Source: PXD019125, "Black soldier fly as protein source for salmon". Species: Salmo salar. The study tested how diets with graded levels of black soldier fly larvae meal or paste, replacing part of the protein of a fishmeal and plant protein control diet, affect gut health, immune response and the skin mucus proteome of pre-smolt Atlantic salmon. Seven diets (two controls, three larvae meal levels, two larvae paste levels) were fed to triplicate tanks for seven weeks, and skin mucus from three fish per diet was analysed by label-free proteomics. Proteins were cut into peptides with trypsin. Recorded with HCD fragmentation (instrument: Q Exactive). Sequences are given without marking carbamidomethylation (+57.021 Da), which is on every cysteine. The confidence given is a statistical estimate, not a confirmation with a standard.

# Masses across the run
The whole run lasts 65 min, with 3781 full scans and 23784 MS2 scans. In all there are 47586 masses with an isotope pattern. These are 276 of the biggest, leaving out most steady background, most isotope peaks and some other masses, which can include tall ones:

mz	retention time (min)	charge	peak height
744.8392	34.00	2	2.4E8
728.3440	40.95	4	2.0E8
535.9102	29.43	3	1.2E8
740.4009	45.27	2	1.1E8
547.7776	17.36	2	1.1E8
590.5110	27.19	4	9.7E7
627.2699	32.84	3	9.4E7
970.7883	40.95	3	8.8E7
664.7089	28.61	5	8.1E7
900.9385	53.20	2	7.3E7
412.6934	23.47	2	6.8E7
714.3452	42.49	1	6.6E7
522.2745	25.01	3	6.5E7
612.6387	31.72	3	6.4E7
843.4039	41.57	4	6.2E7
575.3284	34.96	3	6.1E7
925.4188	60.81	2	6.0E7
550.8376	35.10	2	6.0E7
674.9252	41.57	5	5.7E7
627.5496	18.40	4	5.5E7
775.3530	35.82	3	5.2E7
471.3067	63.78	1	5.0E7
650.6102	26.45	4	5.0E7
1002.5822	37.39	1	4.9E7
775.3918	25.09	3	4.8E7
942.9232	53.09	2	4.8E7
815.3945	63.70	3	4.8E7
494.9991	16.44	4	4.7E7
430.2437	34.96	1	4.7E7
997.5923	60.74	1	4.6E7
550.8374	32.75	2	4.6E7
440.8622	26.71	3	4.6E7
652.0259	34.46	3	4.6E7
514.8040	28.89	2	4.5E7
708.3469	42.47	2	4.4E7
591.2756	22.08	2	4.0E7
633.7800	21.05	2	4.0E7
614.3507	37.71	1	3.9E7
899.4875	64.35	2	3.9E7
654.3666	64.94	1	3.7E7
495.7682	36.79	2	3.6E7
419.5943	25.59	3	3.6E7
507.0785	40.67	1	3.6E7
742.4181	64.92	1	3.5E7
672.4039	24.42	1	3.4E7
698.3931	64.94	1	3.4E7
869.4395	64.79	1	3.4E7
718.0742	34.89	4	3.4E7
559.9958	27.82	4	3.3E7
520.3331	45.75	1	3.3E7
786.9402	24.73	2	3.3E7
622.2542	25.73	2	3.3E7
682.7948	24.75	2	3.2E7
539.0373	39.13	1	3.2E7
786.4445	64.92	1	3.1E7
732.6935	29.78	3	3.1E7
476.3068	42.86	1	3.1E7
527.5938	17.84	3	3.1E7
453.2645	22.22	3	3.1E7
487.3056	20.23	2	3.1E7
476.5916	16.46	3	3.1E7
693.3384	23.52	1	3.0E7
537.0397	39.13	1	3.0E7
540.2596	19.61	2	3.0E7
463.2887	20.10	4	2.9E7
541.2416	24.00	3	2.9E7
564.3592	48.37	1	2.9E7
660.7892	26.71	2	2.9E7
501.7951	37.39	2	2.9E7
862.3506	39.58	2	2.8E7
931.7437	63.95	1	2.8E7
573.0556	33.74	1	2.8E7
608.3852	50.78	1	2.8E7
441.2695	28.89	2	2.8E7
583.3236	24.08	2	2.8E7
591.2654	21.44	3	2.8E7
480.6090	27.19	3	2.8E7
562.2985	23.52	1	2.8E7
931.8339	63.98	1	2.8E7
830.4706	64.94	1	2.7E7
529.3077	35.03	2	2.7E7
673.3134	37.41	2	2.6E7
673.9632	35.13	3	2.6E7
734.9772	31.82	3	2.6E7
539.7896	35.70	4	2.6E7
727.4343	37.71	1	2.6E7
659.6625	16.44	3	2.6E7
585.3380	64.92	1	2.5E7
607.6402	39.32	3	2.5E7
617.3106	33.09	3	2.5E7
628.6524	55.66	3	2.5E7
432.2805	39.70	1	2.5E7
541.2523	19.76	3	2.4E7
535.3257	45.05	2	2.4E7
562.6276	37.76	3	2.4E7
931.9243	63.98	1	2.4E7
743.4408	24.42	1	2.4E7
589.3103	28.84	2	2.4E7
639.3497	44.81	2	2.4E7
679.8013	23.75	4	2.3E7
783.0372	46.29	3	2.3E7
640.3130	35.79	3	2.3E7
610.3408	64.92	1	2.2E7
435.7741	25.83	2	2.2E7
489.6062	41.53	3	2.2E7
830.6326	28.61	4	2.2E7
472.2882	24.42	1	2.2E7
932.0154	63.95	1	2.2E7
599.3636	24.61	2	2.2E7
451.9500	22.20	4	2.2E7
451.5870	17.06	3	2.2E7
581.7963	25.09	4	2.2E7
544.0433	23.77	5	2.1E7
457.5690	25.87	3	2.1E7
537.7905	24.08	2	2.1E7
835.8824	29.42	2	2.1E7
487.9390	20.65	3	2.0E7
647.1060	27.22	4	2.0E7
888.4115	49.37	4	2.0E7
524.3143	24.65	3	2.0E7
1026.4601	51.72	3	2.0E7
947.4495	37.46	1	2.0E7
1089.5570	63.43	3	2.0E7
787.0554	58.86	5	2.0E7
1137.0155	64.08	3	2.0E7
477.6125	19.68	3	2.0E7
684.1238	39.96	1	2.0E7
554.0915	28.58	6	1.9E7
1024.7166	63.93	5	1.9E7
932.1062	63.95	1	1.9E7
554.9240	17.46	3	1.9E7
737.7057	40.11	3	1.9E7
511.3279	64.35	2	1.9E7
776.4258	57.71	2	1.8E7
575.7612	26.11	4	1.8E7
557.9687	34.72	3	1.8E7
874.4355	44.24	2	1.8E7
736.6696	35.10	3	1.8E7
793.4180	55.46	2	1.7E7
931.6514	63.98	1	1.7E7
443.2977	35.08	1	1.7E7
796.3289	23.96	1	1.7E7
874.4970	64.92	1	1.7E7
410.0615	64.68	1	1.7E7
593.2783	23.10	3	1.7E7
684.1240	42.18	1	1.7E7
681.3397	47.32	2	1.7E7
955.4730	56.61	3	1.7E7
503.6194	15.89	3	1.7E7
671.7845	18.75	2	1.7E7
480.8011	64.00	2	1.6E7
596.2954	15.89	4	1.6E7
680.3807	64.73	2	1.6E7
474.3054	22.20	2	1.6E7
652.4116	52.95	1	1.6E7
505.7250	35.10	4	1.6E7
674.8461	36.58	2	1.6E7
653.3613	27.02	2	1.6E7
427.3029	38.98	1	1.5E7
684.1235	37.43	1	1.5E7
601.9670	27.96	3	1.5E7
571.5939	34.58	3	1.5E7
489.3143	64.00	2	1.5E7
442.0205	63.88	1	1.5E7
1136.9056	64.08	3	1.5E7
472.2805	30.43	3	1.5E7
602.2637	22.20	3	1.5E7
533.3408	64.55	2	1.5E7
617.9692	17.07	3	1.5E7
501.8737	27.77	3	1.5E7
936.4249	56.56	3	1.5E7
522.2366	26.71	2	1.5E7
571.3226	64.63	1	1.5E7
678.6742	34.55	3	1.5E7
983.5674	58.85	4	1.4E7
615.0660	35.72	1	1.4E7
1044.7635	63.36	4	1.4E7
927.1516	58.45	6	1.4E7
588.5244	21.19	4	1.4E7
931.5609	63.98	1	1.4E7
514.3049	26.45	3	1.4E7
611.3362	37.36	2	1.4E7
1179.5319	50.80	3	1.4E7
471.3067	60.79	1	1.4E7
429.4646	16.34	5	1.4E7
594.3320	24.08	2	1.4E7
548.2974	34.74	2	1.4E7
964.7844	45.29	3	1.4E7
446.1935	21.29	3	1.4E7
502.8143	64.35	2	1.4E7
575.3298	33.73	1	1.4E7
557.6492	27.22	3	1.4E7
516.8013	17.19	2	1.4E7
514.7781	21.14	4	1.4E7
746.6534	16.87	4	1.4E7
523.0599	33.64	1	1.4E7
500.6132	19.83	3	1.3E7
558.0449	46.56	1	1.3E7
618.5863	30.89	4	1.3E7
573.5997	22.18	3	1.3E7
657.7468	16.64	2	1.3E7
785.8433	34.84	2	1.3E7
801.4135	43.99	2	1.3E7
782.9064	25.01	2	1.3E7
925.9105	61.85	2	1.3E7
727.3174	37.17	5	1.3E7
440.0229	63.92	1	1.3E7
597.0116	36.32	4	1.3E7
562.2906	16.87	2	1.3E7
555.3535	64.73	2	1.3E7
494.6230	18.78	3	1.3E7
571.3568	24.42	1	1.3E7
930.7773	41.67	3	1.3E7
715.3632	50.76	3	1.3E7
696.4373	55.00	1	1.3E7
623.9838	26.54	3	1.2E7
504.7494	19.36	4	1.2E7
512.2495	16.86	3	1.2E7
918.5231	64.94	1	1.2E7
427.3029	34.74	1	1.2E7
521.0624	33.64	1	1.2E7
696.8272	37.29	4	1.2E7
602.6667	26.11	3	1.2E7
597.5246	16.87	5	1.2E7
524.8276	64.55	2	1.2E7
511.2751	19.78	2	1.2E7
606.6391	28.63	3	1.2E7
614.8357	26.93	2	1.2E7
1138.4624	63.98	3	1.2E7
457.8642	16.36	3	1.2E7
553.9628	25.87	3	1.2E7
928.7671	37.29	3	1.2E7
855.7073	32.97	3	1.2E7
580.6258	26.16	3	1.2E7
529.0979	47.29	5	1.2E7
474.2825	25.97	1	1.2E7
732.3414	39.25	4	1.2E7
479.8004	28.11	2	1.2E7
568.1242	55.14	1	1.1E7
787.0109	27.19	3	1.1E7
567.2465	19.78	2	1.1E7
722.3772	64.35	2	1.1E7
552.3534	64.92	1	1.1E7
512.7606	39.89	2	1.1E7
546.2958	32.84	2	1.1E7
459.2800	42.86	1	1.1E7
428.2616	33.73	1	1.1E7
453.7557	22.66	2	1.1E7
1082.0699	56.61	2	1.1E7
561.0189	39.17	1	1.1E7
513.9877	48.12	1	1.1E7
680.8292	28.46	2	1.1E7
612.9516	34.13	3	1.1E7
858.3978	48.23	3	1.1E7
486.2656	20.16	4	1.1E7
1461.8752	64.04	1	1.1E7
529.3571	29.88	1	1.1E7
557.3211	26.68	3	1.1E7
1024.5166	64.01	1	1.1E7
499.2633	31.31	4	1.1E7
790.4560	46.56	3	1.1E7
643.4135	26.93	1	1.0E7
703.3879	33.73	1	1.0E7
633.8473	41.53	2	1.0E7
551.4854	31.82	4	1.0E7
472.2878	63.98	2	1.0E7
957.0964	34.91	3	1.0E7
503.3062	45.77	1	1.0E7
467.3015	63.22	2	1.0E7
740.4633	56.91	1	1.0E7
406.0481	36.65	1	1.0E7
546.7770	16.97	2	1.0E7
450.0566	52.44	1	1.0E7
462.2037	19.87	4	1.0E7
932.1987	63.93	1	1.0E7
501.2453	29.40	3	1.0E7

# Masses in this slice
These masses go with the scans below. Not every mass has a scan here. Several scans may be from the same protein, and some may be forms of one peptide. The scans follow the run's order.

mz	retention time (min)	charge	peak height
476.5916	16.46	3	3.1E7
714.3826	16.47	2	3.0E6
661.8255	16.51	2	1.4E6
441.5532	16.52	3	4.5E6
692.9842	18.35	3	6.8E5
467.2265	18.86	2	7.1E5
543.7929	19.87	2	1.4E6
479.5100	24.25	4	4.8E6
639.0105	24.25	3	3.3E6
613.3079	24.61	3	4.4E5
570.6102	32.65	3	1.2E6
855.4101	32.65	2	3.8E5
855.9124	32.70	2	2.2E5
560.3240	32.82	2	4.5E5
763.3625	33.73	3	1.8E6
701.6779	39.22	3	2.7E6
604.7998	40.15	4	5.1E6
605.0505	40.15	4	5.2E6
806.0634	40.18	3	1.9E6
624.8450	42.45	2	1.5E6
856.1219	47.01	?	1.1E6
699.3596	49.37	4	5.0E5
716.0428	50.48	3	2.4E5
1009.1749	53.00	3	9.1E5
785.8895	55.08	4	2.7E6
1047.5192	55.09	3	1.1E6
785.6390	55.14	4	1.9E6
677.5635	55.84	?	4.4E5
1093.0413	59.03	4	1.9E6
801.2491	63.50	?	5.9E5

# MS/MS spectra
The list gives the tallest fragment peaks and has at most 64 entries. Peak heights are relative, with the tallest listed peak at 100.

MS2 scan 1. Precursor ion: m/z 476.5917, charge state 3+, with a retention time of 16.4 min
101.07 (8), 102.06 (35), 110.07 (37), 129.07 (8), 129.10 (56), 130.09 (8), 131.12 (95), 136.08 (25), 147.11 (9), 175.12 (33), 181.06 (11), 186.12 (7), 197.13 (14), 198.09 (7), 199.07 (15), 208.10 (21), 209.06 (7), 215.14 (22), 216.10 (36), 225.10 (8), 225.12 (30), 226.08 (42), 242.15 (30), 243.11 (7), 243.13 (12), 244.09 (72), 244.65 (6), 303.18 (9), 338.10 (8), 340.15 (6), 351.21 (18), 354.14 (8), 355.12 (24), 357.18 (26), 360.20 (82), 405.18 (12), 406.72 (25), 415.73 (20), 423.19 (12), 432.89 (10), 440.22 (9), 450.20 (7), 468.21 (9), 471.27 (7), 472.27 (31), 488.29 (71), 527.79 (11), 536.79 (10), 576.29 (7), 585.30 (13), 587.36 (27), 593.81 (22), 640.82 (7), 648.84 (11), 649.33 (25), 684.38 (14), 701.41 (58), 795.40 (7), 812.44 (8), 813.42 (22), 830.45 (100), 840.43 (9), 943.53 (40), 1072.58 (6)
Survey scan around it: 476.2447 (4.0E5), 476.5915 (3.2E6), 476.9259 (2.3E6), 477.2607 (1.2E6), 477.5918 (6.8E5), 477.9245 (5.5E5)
Shortlist:
1. LQNEIENVKGQR (prob. 0.99)
Protein: Keratin, type II cytoskeletal cochleal (LOC106572750, A0A1S3MHY1) (or a close relative)
Labelled peaks: y1 +R = 175.12; y2 +Q = 303.18; y3 +G = 360.20; y4 +K = 488.29; y4++ = 244.65; y5 +V = 587.36; y6 +N = 701.41; y6++ = 351.21; y7 +E = 830.45; y7++ = 415.73; y8 +I = 943.53; y8++ = 472.27; y9 +E = 1072.58; y9++ = 536.79; y10++ +N = 593.81; b2 +LQ = 242.15; y4-NH3 = 471.27; y6-NH3 = 684.38; y7-H2O = 812.44; y7-NH3 = 813.42; y7-H2O++ = 406.72; y9-H2O++ = 527.79; y10-NH3++ = 585.30; y11-H2O++ = 648.84; y11-NH3++ = 649.33; b2-NH3 = 225.12; b4-NH3 = 468.21; int. KG = 186.12; int. EI-CO = 215.14; int. NE-CO = 216.10; int. NE-H2O = 226.08; int. QN = 243.11; int. EI = 243.13; int. NE = 244.09; int. NEI = 357.18; imm(Q) = 101.07; imm(E) = 102.06

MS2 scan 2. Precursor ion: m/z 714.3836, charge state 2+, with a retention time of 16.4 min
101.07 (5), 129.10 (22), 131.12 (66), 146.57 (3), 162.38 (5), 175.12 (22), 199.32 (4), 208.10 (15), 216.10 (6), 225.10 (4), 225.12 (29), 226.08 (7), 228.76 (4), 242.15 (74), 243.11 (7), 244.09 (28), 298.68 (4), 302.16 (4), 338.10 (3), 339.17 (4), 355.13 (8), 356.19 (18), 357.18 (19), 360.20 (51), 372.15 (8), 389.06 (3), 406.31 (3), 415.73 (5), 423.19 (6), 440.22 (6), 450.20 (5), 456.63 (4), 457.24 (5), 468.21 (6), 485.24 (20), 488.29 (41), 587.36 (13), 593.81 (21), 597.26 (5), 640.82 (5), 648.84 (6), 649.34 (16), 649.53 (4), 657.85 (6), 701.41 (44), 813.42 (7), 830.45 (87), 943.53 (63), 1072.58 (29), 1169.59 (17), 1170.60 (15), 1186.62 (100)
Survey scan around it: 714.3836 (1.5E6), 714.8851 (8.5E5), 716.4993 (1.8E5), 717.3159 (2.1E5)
The same neutral mass as scan 1, in a different charge state and at about the same time. Recurring here: scan 1's y4, y5, y6, y7, y7++, y8, y9 and y10++.
Shortlist:
1. LQNEIENVKGQR (prob. 0.99)
Protein: Keratin, type II cytoskeletal cochleal (LOC106572750, A0A1S3MHY1) (or a close relative)
Labelled peaks: y1 +R = 175.12; y3 +GQ = 360.20; y4 +K = 488.29; y5 +V = 587.36; y6 +N = 701.41; y7 +E = 830.45; y7++ = 415.73; y8 +I = 943.53; y9 +E = 1072.58; y10 +N = 1186.62; y10++ = 593.81; y11++ +Q = 657.85; b2 +LQ = 242.15; b3 +N = 356.19; b4 +E = 485.24; y7-NH3 = 813.42; y10-NH3 = 1169.59; y11-H2O++ = 648.84; y11-NH3++ = 649.34; b2-NH3 = 225.12; b3-NH3 = 339.17; b4-NH3 = 468.21; int. NE-CO = 216.10; int. NE-H2O = 226.08; int. QN = 243.11; int. NE = 244.09; int. NEI = 357.18; int. QNE = 372.15; imm(Q) = 101.07

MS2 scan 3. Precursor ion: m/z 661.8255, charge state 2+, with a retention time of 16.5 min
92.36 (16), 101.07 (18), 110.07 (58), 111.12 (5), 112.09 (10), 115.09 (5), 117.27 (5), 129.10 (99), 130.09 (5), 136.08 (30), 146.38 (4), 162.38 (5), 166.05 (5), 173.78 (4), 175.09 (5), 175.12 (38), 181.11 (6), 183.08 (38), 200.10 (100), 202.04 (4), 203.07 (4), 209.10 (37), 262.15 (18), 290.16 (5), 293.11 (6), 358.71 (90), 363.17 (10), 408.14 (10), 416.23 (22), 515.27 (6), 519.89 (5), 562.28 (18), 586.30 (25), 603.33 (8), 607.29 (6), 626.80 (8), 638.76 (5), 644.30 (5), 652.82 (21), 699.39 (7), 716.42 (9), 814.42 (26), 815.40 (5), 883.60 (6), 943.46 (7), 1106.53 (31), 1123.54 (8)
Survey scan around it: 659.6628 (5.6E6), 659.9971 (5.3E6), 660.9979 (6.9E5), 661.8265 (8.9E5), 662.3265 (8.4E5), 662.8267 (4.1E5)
Shortlist:
1. AQYEDIANRSR (prob. 0.99)
Protein: Keratin, type II cytoskeletal cochleal (LOC106572750, A0A1S3MHY1) (or a close relative)
Labelled peaks: y1 +R = 175.12; y2 +S = 262.15; y5 +ANR = 603.33; y6 +I = 716.42; y6++ = 358.71; y7++ +D = 416.23; y9++ +YE = 562.28; b2 +AQ = 200.10; b3 +Y = 363.17; y4-NH3 = 515.27; y5-NH3 = 586.30; y6-NH3 = 699.39; y7-NH3 = 814.42; y8-NH3 = 943.46; y9-NH3 = 1106.53; b2-NH3 = 183.08; parent-H2O++ = 652.82; int. YE = 293.11; int. YED = 408.14; imm(Q) = 101.07; imm(R-NH3) = 112.09; imm(Y) = 136.08

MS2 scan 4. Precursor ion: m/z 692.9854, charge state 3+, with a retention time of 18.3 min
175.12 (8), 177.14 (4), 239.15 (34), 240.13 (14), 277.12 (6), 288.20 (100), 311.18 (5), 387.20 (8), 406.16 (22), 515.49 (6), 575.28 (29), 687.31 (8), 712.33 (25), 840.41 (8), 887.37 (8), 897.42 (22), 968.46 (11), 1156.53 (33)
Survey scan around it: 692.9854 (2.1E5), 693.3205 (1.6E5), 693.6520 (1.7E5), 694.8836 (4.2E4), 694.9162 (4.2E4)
Shortlist:
1. QKFEEMQSTAGQHGDDLR (prob. 0.90)
Protein: Keratin, type II cytoskeletal cochleal (LOC106572750, A0A1S3MHY1) (or a close relative)
Labelled peaks: y1 +R = 175.12; y2 +L = 288.20; y5 +GDD = 575.28; y6 +H = 712.33; y7 +Q = 840.41; y8 +G = 897.42; y9 +A = 968.46; y11 +ST = 1156.53; b2-H2O = 239.15; b2-NH3 = 240.13; b3-NH3 = 387.20; parent-NH3+++ = 687.31; int. FE = 277.12; int. FEE = 406.16

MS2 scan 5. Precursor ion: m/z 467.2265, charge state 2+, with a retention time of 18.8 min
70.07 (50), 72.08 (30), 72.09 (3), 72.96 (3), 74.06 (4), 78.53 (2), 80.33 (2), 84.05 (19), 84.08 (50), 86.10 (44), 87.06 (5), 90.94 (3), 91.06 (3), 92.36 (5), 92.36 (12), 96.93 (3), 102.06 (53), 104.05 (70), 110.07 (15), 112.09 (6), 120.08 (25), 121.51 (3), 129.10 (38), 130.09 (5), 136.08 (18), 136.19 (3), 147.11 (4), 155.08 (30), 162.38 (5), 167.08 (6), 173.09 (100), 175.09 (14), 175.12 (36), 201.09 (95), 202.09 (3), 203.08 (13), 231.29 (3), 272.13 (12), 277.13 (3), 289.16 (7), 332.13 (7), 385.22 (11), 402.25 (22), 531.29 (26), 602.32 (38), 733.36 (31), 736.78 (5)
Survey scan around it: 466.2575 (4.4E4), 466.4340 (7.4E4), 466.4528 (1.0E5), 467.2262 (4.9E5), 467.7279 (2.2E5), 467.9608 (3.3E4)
Shortlist:
1. AEMAELNR (prob. 0.99)
Protein: Keratin, type II cytoskeletal cochleal (LOC106572750, A0A1S3MHY1) (or a close relative)
Labelled peaks: y1 +R = 175.12; y2 +N = 289.16; y3 +L = 402.25; y4 +E = 531.29; y5 +A = 602.32; y6 +M = 733.36; b2 +AE = 201.09; b3 +M = 332.13; y2-NH3 = 272.13; y3-NH3 = 385.22; a2 = 173.09; int. MA-CO = 175.09; int. MA = 203.08; imm(E-H2O) = 84.05; imm(L/I) = 86.10; imm(N) = 87.06; imm(E) = 102.06; imm(M) = 104.05; imm(R-NH3) = 112.09; b2 M+1 = 202.09

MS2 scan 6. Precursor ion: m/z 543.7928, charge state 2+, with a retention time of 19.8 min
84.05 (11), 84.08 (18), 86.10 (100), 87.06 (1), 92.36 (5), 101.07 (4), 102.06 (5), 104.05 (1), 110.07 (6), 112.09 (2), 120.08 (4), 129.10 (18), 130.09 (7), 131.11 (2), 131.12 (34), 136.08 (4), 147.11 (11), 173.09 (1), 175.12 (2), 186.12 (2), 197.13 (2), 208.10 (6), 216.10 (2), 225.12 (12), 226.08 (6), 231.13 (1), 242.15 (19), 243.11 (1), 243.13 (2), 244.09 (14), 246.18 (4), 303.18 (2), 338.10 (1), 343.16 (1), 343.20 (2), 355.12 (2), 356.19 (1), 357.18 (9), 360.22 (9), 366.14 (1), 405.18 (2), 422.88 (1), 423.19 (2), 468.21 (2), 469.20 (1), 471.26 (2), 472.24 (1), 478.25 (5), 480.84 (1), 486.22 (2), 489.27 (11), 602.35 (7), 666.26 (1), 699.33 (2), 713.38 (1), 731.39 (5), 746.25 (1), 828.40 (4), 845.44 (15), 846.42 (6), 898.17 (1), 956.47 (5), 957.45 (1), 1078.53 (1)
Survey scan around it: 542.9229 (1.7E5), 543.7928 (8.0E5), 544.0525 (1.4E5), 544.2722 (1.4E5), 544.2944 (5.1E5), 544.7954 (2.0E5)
Relative to scan 2, this peptide measures about 341.18 Da lighter. Recurring here: scan 2's b2 and b3. Shifted by that mass: scan 2's y4 to 147.11 (y1 here), y5 to 246.18 (y2 here), y6 to 360.22 (y3 here), y7 to 489.27 (y4 here), y8 to 602.35 (y5 here).
Shortlist:
1. LQNEIENVK (prob. 0.99)
Protein: Keratin, type II cytoskeletal cochleal (LOC106572750, A0A1S3MHY1) (or a close relative)
Labelled peaks: y1 +K = 147.11; y2 +V = 246.18; y3 +N = 360.22; y4 +E = 489.27; y5 +I = 602.35; y6 +E = 731.39; y7 +N = 845.44; b2 +LQ = 242.15; b3 +N = 356.19; y1-H2O = 129.10; y1-NH3 = 130.09; y3-NH3 = 343.20; y4-H2O = 471.26; y4-NH3 = 472.24; y6-H2O = 713.38; y7-NH3 = 828.40; y8-NH3 = 956.47; y8-H2O++ = 478.25; b2-NH3 = 225.12; b4-NH3 = 468.21; int. NE-CO = 216.10; int. NE-H2O = 226.08; int. QN = 243.11; int. EI = 243.13; int. NE = 244.09; int. ENV = 343.16; int. NEI = 357.18; int. NEIE = 486.22; imm(E-H2O) = 84.05; imm(K-NH3) = 84.08; imm(L/I) = 86.10; imm(N) = 87.06; imm(Q) = 101.07; imm(E) = 102.06

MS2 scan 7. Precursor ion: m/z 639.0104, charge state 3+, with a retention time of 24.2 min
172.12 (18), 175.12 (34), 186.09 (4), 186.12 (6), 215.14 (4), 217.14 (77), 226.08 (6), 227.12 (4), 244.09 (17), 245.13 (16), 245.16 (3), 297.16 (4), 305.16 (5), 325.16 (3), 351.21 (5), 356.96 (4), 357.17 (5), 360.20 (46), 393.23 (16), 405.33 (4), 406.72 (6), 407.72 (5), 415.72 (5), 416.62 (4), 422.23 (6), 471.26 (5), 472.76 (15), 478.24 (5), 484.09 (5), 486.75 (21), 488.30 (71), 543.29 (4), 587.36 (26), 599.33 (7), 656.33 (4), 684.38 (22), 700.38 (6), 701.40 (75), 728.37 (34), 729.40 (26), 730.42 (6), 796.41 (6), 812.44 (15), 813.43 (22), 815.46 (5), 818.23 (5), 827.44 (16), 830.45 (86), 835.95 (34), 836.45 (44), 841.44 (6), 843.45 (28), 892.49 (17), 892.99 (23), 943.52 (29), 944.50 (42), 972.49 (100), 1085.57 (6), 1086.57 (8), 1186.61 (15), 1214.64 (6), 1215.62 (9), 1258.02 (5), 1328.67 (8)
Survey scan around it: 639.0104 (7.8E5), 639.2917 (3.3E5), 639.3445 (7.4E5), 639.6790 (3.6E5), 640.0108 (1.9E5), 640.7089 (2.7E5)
Relative to scan 1, the neutral mass is about 487.26 Da heavier. Recurring here: that scan's y3, y4, y5, y6, y6++, y7, y7++ and y8. Moved by the same mass: that scan's b2 to 729.40 (b6 here).
Shortlist:
1. MISRLQNEIENVKGQR (prob. 0.99)
Protein: Keratin, type II cytoskeletal cochleal (LOC106572750, A0A1S3MHY1) (or a close relative)
Labelled peaks: y1 +R = 175.12; y3 +GQ = 360.20; y4 +K = 488.30; y5 +V = 587.36; y6 +N = 701.40; y6++ = 351.21; y7 +E = 830.45; y7++ = 415.72; y8 +I = 943.52; y10 +NE = 1186.61; y14++ = 835.95; y15++ +I = 892.49; b2 +MI = 245.13; b6 = 729.40; b7 +N = 843.45; b7++ = 422.23; b8 +E = 972.49; b8++ = 486.75; b9 +I = 1085.57; b9++ = 543.29; b10 +E = 1214.64; b11 +N = 1328.67; y4-NH3 = 471.26; y6-NH3 = 684.38; y7-H2O = 812.44; y7-NH3 = 813.43; y7-H2O++ = 406.72; y14-NH3++ = 827.44; b8-NH3++ = 478.24; b11-NH3++ = 656.33; a2 = 217.14; a7 = 815.46; int. GQ = 186.09; int. KG = 186.12; int. NE-H2O = 226.08; int. NE = 244.09; int. NEI = 357.17; y14++ M+1 = 836.45; y15++ M+1 = 892.99; b9 M+1 = 1086.57

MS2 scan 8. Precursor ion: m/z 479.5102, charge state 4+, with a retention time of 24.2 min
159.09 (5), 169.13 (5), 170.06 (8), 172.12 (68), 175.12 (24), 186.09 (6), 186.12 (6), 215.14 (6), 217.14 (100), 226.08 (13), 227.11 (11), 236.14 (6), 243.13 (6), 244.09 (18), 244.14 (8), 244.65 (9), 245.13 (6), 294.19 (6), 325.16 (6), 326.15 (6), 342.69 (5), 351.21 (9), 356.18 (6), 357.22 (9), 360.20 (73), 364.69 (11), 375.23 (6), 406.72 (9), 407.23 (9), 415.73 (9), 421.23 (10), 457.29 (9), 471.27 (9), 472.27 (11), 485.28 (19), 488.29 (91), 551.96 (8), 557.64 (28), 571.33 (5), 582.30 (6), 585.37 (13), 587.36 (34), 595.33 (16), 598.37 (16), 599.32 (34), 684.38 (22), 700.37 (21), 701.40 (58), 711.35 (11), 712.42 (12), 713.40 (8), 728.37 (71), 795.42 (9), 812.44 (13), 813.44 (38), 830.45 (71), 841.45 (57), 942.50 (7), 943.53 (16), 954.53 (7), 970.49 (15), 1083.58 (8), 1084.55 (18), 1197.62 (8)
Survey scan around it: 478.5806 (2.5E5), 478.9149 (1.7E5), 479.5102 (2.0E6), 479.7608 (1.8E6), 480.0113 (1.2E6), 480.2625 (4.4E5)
The same neutral mass as scan 7, in a different charge state and at about the same time. Recurring here: scan 7's y3, y4, y5, y6, y6++, y7, y7++ and y8.
Shortlist:
1. MISRLQNEIENVKGQR (prob. 0.99)
Protein: Keratin, type II cytoskeletal cochleal (LOC106572750, A0A1S3MHY1) (or a close relative)
Labelled peaks: y1 +R = 175.12; y3 +GQ = 360.20; y4 +K = 488.29; y4++ = 244.65; y5 +V = 587.36; y5++ = 294.19; y6 +N = 701.40; y6++ = 351.21; y7 +E = 830.45; y7++ = 415.73; y8 +I = 943.53; y8++ = 472.27; y14+++ = 557.64; y15+++ +I = 595.33; b2 +MI = 245.13; y4-NH3 = 471.27; y4-NH3++ = 236.14; y6-NH3 = 684.38; y6-NH3++ = 342.69; y7-H2O = 812.44; y7-H2O++ = 406.72; a2 = 217.14; int. GQ = 186.09; int. KG = 186.12; int. EI-CO = 215.14; int. NE-H2O = 226.08; int. EI = 243.13; int. NE = 244.09; int. SR = 244.14; int. ISR = 357.22; int. SRLQ = 485.28

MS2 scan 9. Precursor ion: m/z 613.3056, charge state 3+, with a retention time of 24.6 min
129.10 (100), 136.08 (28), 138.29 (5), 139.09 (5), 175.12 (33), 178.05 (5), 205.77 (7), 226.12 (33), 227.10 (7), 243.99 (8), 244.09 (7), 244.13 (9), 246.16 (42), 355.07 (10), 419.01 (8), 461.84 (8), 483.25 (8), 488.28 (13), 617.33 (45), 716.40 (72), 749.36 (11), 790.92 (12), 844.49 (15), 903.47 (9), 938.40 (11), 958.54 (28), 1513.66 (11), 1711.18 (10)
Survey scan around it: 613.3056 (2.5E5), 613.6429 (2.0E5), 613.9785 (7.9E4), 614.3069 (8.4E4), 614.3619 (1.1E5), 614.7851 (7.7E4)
Shortlist:
1. KDVDGAYMNKVELEAR (prob. 0.99)
Protein: Keratin, type II cytoskeletal cochleal (LOC106572750, A0A1S3MHY1) (or a close relative)
Labelled peaks: y1 +R = 175.12; y2 +A = 246.16; y4 +LE = 488.28; y5 +E = 617.33; y6 +V = 716.40; y7 +K = 844.49; y8 +N = 958.54; b2 +KD = 244.13; b2-H2O = 226.12; b2-NH3 = 227.10; int. DGA = 244.09; imm(Y) = 136.08

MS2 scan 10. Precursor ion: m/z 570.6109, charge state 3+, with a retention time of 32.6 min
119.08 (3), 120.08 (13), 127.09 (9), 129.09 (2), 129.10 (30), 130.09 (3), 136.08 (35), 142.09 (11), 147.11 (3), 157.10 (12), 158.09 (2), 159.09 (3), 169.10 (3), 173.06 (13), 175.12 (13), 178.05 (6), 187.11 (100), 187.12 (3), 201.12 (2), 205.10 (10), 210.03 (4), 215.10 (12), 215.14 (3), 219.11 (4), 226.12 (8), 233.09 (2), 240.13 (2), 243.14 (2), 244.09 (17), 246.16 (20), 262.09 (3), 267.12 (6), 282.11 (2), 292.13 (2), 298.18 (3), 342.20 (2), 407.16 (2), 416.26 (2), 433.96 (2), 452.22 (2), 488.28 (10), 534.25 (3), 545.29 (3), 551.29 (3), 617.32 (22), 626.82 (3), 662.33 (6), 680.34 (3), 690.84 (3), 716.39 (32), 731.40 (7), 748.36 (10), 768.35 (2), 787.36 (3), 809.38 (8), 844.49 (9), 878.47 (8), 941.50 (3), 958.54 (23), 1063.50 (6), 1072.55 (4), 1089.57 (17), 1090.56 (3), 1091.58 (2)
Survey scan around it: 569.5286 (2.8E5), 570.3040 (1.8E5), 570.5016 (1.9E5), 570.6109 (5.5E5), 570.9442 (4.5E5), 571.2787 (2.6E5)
Compared with scan 9, this peptide measures about 128.08 Da lighter. Recurring here: that scan's y1, y2, y4, y5, y6, y7 and y8.
Shortlist:
1. DVDGAYMNKVELEAR (prob. 0.99)
Protein: Keratin, type II cytoskeletal cochleal (LOC106572750, A0A1S3MHY1) (or a close relative)
Labelled peaks: y1 +R = 175.12; y2 +A = 246.16; y4 +LE = 488.28; y5 +E = 617.32; y6 +V = 716.39; y7 +K = 844.49; y8 +N = 958.54; y9 +M = 1089.57; y9++ = 545.29; y10++ +Y = 626.82; y12++ +GA = 690.84; y13++ +D = 748.36; b2 +DV = 215.10; b14++ = 768.35; y1-NH3 = 158.09; y8-NH3 = 941.50; y9-NH3 = 1072.55; a2 = 187.11; int. DG = 173.06; int. NK = 243.14; int. DGA = 244.09; int. GAY = 292.13; int. VEL = 342.20; int. DGAY = 407.16; imm(Y) = 136.08

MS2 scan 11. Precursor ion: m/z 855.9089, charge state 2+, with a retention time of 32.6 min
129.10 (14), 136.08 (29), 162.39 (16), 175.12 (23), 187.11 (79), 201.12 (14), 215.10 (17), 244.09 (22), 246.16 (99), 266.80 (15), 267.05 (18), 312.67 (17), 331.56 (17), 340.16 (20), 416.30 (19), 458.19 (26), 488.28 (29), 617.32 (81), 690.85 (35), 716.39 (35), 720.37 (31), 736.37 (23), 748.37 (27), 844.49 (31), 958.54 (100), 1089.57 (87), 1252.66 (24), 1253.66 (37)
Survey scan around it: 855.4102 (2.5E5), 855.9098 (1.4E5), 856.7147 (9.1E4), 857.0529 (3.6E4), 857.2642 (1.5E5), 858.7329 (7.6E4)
Shortlist:
1. DVDGAYMNKVELEAR isolated at M+1 (prob. 0.99)
Protein: Keratin, type II cytoskeletal cochleal (LOC106572750, A0A1S3MHY1) (or a close relative)
Labelled peaks: y1 +R = 175.12; y2 +A = 246.16; y4 +LE = 488.28; y5 +E = 617.32; y6 +V = 716.39; y7 +K = 844.49; y8 +N = 958.54; y9 +M = 1089.57; y10 +Y = 1252.66; y12++ +GA = 690.85; y13++ +D = 748.37; b2 +DV = 215.10; b5 +DGA = 458.19; a2 = 187.11; int. DGA = 244.09; imm(Y) = 136.08; y10 M+1 = 1253.66

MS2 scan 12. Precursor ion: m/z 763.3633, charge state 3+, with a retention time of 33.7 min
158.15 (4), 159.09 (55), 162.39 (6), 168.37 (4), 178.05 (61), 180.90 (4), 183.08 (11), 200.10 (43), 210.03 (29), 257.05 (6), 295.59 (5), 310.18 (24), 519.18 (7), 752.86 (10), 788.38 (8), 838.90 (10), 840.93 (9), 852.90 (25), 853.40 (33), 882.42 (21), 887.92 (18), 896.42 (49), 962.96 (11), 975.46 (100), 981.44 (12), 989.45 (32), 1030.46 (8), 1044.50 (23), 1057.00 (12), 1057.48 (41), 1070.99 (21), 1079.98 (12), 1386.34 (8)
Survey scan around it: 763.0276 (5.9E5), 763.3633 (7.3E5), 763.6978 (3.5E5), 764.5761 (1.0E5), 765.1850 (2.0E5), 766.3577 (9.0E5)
Shortlist:
1. AQYEDIANRSRAEAESWYK isolated at M+1 (prob. 0.99)
Protein: Keratin, type II cytoskeletal cochleal (LOC106572750, A0A1S3MHY1) (or a close relative)
Labelled peaks: y2 +YK = 310.18; y14++ = 840.93; y16++ +ED = 962.96; y17++ +Y = 1044.50; b2 +AQ = 200.10; b13++ = 752.86; b14++ +A = 788.38; b15++ +E = 852.90; b16++ +S = 896.42; b17++ +W = 989.45; b18++ +Y = 1070.99; b2-NH3 = 183.08; imm(W) = 159.09; b15++ M+1 = 853.40

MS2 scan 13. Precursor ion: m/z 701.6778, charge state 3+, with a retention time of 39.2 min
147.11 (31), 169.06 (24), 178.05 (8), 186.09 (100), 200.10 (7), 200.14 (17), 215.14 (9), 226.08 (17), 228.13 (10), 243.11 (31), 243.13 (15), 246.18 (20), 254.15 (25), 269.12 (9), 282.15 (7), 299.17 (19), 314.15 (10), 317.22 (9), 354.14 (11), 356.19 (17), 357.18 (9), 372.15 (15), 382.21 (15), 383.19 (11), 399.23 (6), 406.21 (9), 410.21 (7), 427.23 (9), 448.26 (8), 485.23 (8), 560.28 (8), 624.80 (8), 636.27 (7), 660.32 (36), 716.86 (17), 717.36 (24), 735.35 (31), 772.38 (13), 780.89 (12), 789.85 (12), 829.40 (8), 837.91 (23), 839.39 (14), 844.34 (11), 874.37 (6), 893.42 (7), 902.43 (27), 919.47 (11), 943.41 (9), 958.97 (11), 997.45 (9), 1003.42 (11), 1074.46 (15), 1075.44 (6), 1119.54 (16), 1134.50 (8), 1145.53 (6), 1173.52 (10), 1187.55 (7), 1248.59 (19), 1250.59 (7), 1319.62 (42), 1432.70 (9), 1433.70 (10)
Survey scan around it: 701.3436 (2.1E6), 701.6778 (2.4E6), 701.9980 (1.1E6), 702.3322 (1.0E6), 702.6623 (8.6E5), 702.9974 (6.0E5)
Shortlist:
1. ANLENQIAEAEERGEMAVK isolated at M+1 (prob. 0.99)
Protein: Keratin, type II cytoskeletal cochleal (LOC106572750, A0A1S3MHY1) (or a close relative)
Labelled peaks: y1 +K = 147.11; y2 +V = 246.18; y3 +A = 317.22; y4 +M = 448.26; y8 = 919.47; y10 +AE = 1119.54; y10++ = 560.28; y11 +E = 1248.59; y11++ = 624.80; y12 +A = 1319.62; y12++ = 660.32; y13 +I = 1432.70; y13++ = 716.86; y14++ +Q = 780.89; y15++ +N = 837.91; y16++ +E = 902.43; y17++ +L = 958.97; b2 +AN = 186.09; b3 +L = 299.17; y14-NH3++ = 772.38; y15-NH3++ = 829.40; b2-NH3 = 169.06; b3-NH3 = 282.15; b4-H2O = 410.21; int. NL-CO = 200.14; int. LE-CO = 215.14; int. NL = 228.13; int. NQ = 243.11; int. LE = 243.13; int. ENQ-H2O = 354.14; int. NQI = 356.19; int. NLE = 357.18; int. ENQ = 372.15; int. NQIA = 427.23; int. LENQ = 485.23; y13++ M+1 = 717.36; y13 M+1 = 1433.70

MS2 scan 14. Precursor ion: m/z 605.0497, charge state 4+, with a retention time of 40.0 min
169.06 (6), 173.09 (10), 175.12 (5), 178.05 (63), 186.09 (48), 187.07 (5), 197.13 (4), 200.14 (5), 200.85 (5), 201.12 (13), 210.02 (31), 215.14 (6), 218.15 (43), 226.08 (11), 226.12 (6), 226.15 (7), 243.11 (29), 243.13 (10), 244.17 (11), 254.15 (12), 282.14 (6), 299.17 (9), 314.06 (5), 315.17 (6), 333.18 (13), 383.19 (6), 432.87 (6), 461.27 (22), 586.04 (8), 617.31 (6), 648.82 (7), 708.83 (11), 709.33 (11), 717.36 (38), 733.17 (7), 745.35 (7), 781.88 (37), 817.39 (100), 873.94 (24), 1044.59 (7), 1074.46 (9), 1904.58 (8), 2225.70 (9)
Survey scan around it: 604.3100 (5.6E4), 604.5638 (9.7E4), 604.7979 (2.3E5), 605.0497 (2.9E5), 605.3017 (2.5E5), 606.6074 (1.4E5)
Shortlist:
1. ANLENQIAEAEERGEMAVKDAK isolated at M+1 (prob. 0.90)
Protein: Keratin, type II cytoskeletal cochleal (LOC106572750, A0A1S3MHY1) (or a close relative)
Labelled peaks: y2 +AK = 218.15; y3 +D = 333.18; y4 +K = 461.27; y11++ = 617.31; y13++ +AE = 717.36; y14++ +E = 781.88; y15++ +A = 817.39; y16++ +I = 873.94; b2 +AN = 186.09; b3 +L = 299.17; y2-H2O = 200.14; y2-NH3 = 201.12; y3-H2O = 315.17; b2-NH3 = 169.06; b3-NH3 = 282.14; int. GE = 187.07; int. LE-CO = 215.14; int. NQ = 243.11; int. LE = 243.13

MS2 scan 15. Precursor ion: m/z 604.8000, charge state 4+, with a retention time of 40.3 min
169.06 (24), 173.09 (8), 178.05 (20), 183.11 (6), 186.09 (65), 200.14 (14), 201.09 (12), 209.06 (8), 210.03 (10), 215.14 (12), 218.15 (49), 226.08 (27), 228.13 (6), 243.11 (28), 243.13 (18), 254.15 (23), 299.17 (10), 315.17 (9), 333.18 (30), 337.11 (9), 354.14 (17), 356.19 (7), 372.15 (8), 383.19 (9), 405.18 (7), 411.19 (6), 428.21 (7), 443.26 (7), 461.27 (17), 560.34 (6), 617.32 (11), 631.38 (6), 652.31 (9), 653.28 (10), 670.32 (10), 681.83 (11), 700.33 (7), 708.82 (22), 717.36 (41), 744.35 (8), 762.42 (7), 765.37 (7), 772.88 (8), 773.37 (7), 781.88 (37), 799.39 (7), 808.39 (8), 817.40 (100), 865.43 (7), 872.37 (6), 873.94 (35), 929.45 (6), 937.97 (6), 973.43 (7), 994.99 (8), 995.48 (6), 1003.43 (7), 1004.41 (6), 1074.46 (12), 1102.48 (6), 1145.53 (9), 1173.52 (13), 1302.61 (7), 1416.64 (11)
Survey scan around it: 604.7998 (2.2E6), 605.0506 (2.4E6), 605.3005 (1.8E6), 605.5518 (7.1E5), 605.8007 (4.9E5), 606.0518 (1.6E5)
Shortlist:
1. ANLENQIAEAEERGEMAVKDAK (prob. 0.99)
Protein: Keratin, type II cytoskeletal cochleal (LOC106572750, A0A1S3MHY1) (or a close relative)
Labelled peaks: y2 +AK = 218.15; y3 +D = 333.18; y4 +K = 461.27; y5 +V = 560.34; y6 +A = 631.38; y7 +M = 762.42; y11++ = 617.32; y12++ +E = 681.83; y13++ +A = 717.36; y14++ +E = 781.88; y15++ +A = 817.40; y16++ +I = 873.94; y17++ +Q = 937.97; y18++ +N = 994.99; b2 +AN = 186.09; b3 +L = 299.17; b4 +E = 428.21; b6 +NQ = 670.32; y2-H2O = 200.14; y3-H2O = 315.17; y4-H2O = 443.26; y14-H2O++ = 772.88; y14-NH3++ = 773.37; y15-H2O++ = 808.39; y16-NH3++ = 865.43; y17-NH3++ = 929.45; b2-NH3 = 169.06; b4-NH3 = 411.19; b6-NH3 = 653.28; int. AE-CO = 173.09; int. AE = 201.09; int. LE-CO = 215.14; int. NL = 228.13; int. NQ = 243.11; int. LE = 243.13; int. ENQ-H2O = 354.14; int. NQI = 356.19; int. ENQ = 372.15

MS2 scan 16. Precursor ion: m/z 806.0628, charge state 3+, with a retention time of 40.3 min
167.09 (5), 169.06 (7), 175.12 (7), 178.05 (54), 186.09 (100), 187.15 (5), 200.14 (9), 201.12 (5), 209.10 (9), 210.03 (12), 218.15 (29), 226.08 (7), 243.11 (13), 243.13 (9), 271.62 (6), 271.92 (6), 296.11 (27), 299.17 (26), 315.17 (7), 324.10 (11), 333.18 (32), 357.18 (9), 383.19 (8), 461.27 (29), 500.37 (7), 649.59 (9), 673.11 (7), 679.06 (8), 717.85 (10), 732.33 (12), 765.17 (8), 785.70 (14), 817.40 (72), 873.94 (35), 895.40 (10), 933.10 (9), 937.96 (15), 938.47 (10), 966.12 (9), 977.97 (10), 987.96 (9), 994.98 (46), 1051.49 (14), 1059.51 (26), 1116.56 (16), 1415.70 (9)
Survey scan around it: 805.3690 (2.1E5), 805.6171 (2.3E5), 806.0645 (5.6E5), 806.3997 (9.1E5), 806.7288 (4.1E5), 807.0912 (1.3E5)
Same neutral mass as scan 15, at another charge and at about the same time. The peaks in common include scan 15's b2, b3, y2, y3, y4, y15++, y16++ and y18++.
Shortlist:
1. ANLENQIAEAEERGEMAVKDAK (prob. 0.90)
Protein: Keratin, type II cytoskeletal cochleal (LOC106572750, A0A1S3MHY1) (or a close relative)
Labelled peaks: y2 +AK = 218.15; y3 +D = 333.18; y3++ = 167.09; y4 +K = 461.27; y15++ = 817.40; y16++ +I = 873.94; y18++ +NQ = 994.98; y19++ +E = 1059.51; b2 +AN = 186.09; b3 +L = 299.17; y2-H2O = 200.14; y2-NH3 = 201.12; y3-H2O = 315.17; y13-H2O = 1415.70; b2-NH3 = 169.06; int. NQ = 243.11; int. LE = 243.13; int. NLE = 357.18

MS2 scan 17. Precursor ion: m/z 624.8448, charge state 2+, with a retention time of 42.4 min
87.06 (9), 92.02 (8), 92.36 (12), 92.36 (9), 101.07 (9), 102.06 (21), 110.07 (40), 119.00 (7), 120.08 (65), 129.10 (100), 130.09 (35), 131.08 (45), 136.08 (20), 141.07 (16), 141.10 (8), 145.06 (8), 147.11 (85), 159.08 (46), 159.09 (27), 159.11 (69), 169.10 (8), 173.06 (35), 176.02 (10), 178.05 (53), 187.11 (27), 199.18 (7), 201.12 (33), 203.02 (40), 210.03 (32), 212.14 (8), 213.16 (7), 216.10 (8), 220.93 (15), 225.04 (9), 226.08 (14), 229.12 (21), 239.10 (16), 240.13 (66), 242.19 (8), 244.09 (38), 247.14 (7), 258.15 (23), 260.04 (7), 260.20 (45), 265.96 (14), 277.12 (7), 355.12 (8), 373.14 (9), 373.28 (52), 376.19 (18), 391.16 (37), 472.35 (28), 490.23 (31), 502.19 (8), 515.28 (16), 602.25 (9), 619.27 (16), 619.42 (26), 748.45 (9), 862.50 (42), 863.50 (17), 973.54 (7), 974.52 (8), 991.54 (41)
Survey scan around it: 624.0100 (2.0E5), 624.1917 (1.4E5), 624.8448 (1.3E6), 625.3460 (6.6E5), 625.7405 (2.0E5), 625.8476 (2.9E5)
Shortlist:
1. ASVENEFVLLK (prob. 0.99)
Protein: Keratin, type II cytoskeletal cochleal (LOC106572750, A0A1S3MHY1) (or a close relative)
Labelled peaks: y1 +K = 147.11; y2 +L = 260.20; y3 +L = 373.28; y4 +V = 472.35; y5 +F = 619.42; y6 +E = 748.45; y7 +N = 862.50; y8 +E = 991.54; b2 +AS = 159.08; b3 +V = 258.15; y1-H2O = 129.10; y1-NH3 = 130.09; y2-H2O = 242.19; y8-H2O = 973.54; y8-NH3 = 974.52; b2-H2O = 141.07; b3-H2O = 240.13; a2 = 131.08; int. SV-CO = 159.11; int. SV-H2O = 169.10; int. SV = 187.11; int. VE-CO = 201.12; int. VL = 213.16; int. EN-CO = 216.10; int. EN-H2O = 226.08; int. VE = 229.12; int. EN = 244.09; int. FV = 247.14; int. EF = 277.12; int. ENE-H2O = 355.12; int. ENE = 373.14; int. EFV = 376.19; int. NEF = 391.16; int. NEFV = 490.23; imm(N) = 87.06; imm(E) = 102.06; imm(F) = 120.08

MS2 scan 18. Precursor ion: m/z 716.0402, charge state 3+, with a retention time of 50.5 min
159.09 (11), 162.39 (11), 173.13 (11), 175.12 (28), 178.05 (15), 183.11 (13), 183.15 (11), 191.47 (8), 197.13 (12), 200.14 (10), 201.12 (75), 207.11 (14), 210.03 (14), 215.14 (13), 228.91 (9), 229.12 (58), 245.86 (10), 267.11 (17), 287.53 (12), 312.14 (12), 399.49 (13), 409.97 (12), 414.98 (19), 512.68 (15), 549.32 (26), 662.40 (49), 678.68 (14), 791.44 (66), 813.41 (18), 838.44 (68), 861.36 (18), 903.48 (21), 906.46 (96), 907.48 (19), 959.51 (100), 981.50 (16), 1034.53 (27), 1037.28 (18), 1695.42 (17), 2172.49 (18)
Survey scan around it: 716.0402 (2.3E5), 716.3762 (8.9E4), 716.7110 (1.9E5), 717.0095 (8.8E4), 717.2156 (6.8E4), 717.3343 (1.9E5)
Shortlist:
1. VELEARVDSLQDEINFLR (prob. 0.90)
Protein: Keratin, type II cytoskeletal cochleal (LOC106572750, A0A1S3MHY1) (or a close relative)
Labelled peaks: y1 +R = 175.12; y4 +NFL = 549.32; y5 +I = 662.40; y6 +E = 791.44; y7 +D = 906.46; y8 +Q = 1034.53; y14++ = 838.44; y16++ +LE = 959.51; b2 +VE = 229.12; b9-H2O = 981.50; a2 = 201.12

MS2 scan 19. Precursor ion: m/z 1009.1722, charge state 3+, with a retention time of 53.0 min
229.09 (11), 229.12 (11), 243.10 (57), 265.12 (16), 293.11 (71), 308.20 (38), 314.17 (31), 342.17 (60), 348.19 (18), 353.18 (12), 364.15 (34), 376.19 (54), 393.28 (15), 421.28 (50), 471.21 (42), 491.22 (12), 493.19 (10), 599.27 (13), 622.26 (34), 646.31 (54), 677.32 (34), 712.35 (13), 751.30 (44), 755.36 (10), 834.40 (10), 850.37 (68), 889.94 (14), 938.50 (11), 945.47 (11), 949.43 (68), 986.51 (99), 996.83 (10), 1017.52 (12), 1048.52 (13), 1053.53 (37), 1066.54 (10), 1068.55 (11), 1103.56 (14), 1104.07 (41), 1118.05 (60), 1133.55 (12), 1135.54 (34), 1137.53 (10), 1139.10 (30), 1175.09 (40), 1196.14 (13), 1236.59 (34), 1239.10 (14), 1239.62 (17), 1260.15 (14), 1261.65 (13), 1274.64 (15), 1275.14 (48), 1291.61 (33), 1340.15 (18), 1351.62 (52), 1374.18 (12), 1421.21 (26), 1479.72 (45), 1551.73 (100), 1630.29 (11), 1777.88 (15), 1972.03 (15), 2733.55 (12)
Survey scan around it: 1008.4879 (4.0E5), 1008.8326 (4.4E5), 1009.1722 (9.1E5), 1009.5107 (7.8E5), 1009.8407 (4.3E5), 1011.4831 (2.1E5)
Shortlist:
1. AIYEAELSELQGQIKDTSVVVEMDNSR isolated at M+1 (prob. 0.90)
Protein: Keratin, type II cytoskeletal cochleal (LOC106572750, A0A1S3MHY1) (or a close relative)
Labelled peaks: y3 +NSR = 376.19; y4 +D = 491.22; y5 +M = 622.26; y6 +E = 751.30; y7 +V = 850.37; y8 +V = 949.43; y9 +V = 1048.52; y10 +S = 1135.54; y11 +T = 1236.59; y12 +D = 1351.62; y13 +K = 1479.72; y16 +GQI = 1777.88; y20++ = 1118.05; y22++ +EL = 1239.10; y23++ +A = 1274.64; b3 +AIY = 348.19; b6 +EAE = 677.32; b17++ = 945.47; int. AEL = 314.17; int. YEA = 364.15; int. YEAE = 493.19; y23++ M+1 = 1275.14

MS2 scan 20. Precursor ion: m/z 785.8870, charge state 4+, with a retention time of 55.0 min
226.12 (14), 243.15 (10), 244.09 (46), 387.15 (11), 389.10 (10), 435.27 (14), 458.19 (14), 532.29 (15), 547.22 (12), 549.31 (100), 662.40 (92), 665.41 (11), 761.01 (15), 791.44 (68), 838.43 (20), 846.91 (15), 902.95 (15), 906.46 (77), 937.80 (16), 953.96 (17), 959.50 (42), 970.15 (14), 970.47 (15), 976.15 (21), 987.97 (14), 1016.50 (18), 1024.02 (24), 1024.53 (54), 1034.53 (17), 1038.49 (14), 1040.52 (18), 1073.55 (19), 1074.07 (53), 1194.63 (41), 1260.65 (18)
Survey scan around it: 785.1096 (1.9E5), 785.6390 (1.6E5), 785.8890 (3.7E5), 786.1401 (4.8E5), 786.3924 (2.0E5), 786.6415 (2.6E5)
Shortlist:
1. DVDGAYMNKVELEARVDSLQDEINFLR isolated at M+1 (prob. 0.50)
2. DVDGAYMN[Deamidated]KVELEARVDSLQDEINFLR (prob. 0.35)
Protein: Keratin, type II cytoskeletal cochleal (LOC106572750, A0A1S3MHY1) (or a close relative)
Labelled peaks (first sequence): y3 +FLR = 435.27; y4 +N = 549.31; y5 +I = 662.40; y6 +E = 791.44; y7 +D = 906.46; y8 +Q = 1034.53; y14++ = 838.43; y15++ +E = 902.95; y16++ +L = 959.50; y17++ +E = 1024.02; y18++ +V = 1073.55; y20++ +NK = 1194.63; b4 = 387.15; b5 +A = 458.19; y4-NH3 = 532.29; y8-H2O = 1016.50; b18-H2O++ = 987.97; int. NK = 243.15; int. QD = 244.09; y17++ M+1 = 1024.53

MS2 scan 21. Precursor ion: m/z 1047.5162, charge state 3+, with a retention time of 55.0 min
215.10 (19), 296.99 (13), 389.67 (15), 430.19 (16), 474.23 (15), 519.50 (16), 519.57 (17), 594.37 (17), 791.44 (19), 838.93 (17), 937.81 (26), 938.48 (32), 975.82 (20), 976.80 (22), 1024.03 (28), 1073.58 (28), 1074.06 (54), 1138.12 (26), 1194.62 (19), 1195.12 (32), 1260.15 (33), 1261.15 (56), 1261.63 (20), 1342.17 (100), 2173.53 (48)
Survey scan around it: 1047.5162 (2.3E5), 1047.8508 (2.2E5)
Shortlist:
1. DVDGAYMNKVELEARVDSLQDEINFLR isolated at M+1 (prob. 0.50)
2. DVDGAYMN[Deamidated]KVELEARVDSLQDEINFLR (prob. 0.05)
Protein: Keratin, type II cytoskeletal cochleal (LOC106572750, A0A1S3MHY1) (or a close relative), if the peptide is right
Labelled peaks (first sequence): y6 = 791.44; y17++ = 1024.03; y18++ +V = 1073.58; y20++ +NK = 1194.62; y21++ +M = 1260.15; y25+++ = 975.82; b2 +DV = 215.10; y20++ M+1 = 1195.12

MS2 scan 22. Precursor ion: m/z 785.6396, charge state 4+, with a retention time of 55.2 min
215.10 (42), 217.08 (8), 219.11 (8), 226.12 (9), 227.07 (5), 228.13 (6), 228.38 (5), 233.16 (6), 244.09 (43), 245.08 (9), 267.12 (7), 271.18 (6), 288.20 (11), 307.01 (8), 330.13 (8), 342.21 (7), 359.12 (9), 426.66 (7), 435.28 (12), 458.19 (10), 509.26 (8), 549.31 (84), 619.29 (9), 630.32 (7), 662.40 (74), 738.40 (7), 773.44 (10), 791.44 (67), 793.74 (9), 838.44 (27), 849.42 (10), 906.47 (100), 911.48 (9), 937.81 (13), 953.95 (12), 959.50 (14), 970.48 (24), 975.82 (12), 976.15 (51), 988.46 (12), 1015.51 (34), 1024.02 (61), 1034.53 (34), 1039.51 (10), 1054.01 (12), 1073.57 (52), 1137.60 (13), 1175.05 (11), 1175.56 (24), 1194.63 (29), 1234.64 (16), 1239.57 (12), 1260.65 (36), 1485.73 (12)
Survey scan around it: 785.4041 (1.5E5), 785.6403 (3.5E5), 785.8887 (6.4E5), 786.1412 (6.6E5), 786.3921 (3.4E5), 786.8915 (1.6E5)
Relative to scan 18, the neutral mass is about 993.43 Da heavier. Shared peaks include that scan's y4, y5, y6, y7, y8, y14++ and y16++.
Shortlist:
1. DVDGAYMNKVELEARVDSLQDEINFLR (prob. 0.99)
Protein: Keratin, type II cytoskeletal cochleal (LOC106572750, A0A1S3MHY1) (or a close relative)
Labelled peaks: y2 +LR = 288.20; y3 +F = 435.28; y4 +N = 549.31; y5 +I = 662.40; y6 +E = 791.44; y7 +D = 906.47; y8 +Q = 1034.53; y10 +SL = 1234.64; y14++ = 838.44; y16++ +LE = 959.50; y17++ +E = 1024.02; y18++ +V = 1073.57; y19++ +K = 1137.60; y20++ +N = 1194.63; y25+++ = 975.82; b2 +DV = 215.10; b3 +D = 330.13; b5 +GA = 458.19; b21++ = 1175.05; b22++ +E = 1239.57; y2-NH3 = 271.18; y6-H2O = 773.44; y8-NH3++ = 509.26; y17-NH3++ = 1015.51; b18-NH3++ = 988.46; int. DE-CO = 217.08; int. DE-H2O = 227.07; int. IN = 228.13; int. QD = 244.09; int. DE = 245.08

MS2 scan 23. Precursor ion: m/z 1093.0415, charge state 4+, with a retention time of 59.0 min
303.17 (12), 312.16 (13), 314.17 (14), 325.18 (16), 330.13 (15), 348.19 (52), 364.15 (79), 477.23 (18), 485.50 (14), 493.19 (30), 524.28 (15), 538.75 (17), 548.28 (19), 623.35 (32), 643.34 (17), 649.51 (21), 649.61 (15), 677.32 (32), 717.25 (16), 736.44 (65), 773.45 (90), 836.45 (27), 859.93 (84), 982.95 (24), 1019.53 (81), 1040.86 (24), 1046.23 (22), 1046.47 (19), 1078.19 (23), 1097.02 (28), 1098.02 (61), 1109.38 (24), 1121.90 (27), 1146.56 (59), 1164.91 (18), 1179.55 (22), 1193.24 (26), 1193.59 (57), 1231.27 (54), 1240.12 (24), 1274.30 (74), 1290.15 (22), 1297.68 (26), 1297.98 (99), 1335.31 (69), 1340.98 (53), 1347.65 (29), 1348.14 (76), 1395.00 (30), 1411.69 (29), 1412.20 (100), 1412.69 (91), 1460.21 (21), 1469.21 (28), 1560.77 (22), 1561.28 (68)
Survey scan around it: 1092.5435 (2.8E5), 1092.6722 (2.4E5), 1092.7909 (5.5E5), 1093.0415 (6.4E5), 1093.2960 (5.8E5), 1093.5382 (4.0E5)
Shortlist:
1. AIYEAELSELQGQIKDTSVVVEMDNSRNLDMDSIVAEVR isolated at M+2 (prob. 0.90)
Protein: Keratin, type II cytoskeletal cochleal (LOC106572750, A0A1S3MHY1) (or a close relative)
Labelled peaks: y7 = 773.45; y9 +MD = 1019.53; y15++ = 859.93; y17++ +MD = 982.95; y19++ +VE = 1097.02; y20++ +V = 1146.56; y24++ = 1347.65; y25++ +K = 1411.69; y32+++ = 1193.24; y37+++ = 1395.00; b3 +AIY = 348.19; b4 +E = 477.23; b5 +A = 548.28; b6 +E = 677.32; b28++ = 1560.77; b28+++ = 1040.86; b22-NH3++ = 1193.59; int. AEL = 314.17; int. EAE = 330.13; int. YEA = 364.15; int. YEAE = 493.19; b28++ M+1 = 1561.28

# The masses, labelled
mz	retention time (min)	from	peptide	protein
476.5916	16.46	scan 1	LQNEIENVKGQR	Keratin, type II cytoskeletal cochleal (A0A1S3MHY1) (or a close relative)
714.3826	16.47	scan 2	LQNEIENVKGQR	Keratin, type II cytoskeletal cochleal (A0A1S3MHY1) (or a close relative)
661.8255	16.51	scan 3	AQYEDIANRSR	Keratin, type II cytoskeletal cochleal (A0A1S3MHY1) (or a close relative)
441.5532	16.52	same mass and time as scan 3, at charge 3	AQYEDIANRSR	Keratin, type II cytoskeletal cochleal (A0A1S3MHY1) (or a close relative)
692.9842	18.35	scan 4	QKFEEMQSTAGQHGDDLR	Keratin, type II cytoskeletal cochleal (A0A1S3MHY1) (or a close relative)
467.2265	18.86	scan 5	AEMAELNR	Keratin, type II cytoskeletal cochleal (A0A1S3MHY1) (or a close relative)
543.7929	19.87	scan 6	LQNEIENVK	Keratin, type II cytoskeletal cochleal (A0A1S3MHY1) (or a close relative)
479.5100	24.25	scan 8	MISRLQNEIENVKGQR	Keratin, type II cytoskeletal cochleal (A0A1S3MHY1) (or a close relative)
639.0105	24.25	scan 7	MISRLQNEIENVKGQR	Keratin, type II cytoskeletal cochleal (A0A1S3MHY1) (or a close relative)
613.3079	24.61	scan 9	KDVDGAYMNKVELEAR	Keratin, type II cytoskeletal cochleal (A0A1S3MHY1) (or a close relative)
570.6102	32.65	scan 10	DVDGAYMNKVELEAR	Keratin, type II cytoskeletal cochleal (A0A1S3MHY1) (or a close relative)
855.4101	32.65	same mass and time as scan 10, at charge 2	DVDGAYMNKVELEAR	Keratin, type II cytoskeletal cochleal (A0A1S3MHY1) (or a close relative)
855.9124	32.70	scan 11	DVDGAYMNKVELEAR isolated at M+1	Keratin, type II cytoskeletal cochleal (A0A1S3MHY1) (or a close relative)
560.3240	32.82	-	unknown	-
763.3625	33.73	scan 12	AQYEDIANRSRAEAESWYK isolated at M+1	Keratin, type II cytoskeletal cochleal (A0A1S3MHY1) (or a close relative)
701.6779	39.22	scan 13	ANLENQIAEAEERGEMAVK isolated at M+1	Keratin, type II cytoskeletal cochleal (A0A1S3MHY1) (or a close relative)
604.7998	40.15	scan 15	ANLENQIAEAEERGEMAVKDAK	Keratin, type II cytoskeletal cochleal (A0A1S3MHY1) (or a close relative)
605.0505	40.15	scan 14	ANLENQIAEAEERGEMAVKDAK isolated at M+1	Keratin, type II cytoskeletal cochleal (A0A1S3MHY1) (or a close relative)
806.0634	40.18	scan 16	ANLENQIAEAEERGEMAVKDAK	Keratin, type II cytoskeletal cochleal (A0A1S3MHY1) (or a close relative)
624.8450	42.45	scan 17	ASVENEFVLLK	Keratin, type II cytoskeletal cochleal (A0A1S3MHY1) (or a close relative)
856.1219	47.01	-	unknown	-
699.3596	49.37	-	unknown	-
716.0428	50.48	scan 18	VELEARVDSLQDEINFLR	Keratin, type II cytoskeletal cochleal (A0A1S3MHY1) (or a close relative)
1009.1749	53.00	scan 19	AIYEAELSELQGQIKDTSVVVEMDNSR isolated at M+1	Keratin, type II cytoskeletal cochleal (A0A1S3MHY1) (or a close relative)
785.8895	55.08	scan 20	DVDGAYMNKVELEARVDSLQDEINFLR isolated at M+1 (uncertain)	Keratin, type II cytoskeletal cochleal (A0A1S3MHY1) (or a close relative)
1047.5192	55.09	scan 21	DVDGAYMNKVELEARVDSLQDEINFLR isolated at M+1 (only a guess)	Keratin, type II cytoskeletal cochleal (A0A1S3MHY1) (or a close relative), if the peptide is right
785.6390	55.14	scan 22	DVDGAYMNKVELEARVDSLQDEINFLR	Keratin, type II cytoskeletal cochleal (A0A1S3MHY1) (or a close relative)
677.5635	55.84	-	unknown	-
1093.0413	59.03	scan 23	AIYEAELSELQGQIKDTSVVVEMDNSRNLDMDSIVAEVR isolated at M+2	Keratin, type II cytoskeletal cochleal (A0A1S3MHY1) (or a close relative)
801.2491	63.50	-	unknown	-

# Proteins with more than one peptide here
- Scans 1, 2, 3, 4, 5, 6, 7, 8, 9, 10, 11, 12, 13, 14, 15, 16, 17, 18, 19, 20, 22 and 23: 16 peptides of Keratin, type II cytoskeletal cochleal (LOC106572750, A0A1S3MHY1). These scans cover residues 272-386 and 390-435 of its 596 residues. Scan 21 may belong here too.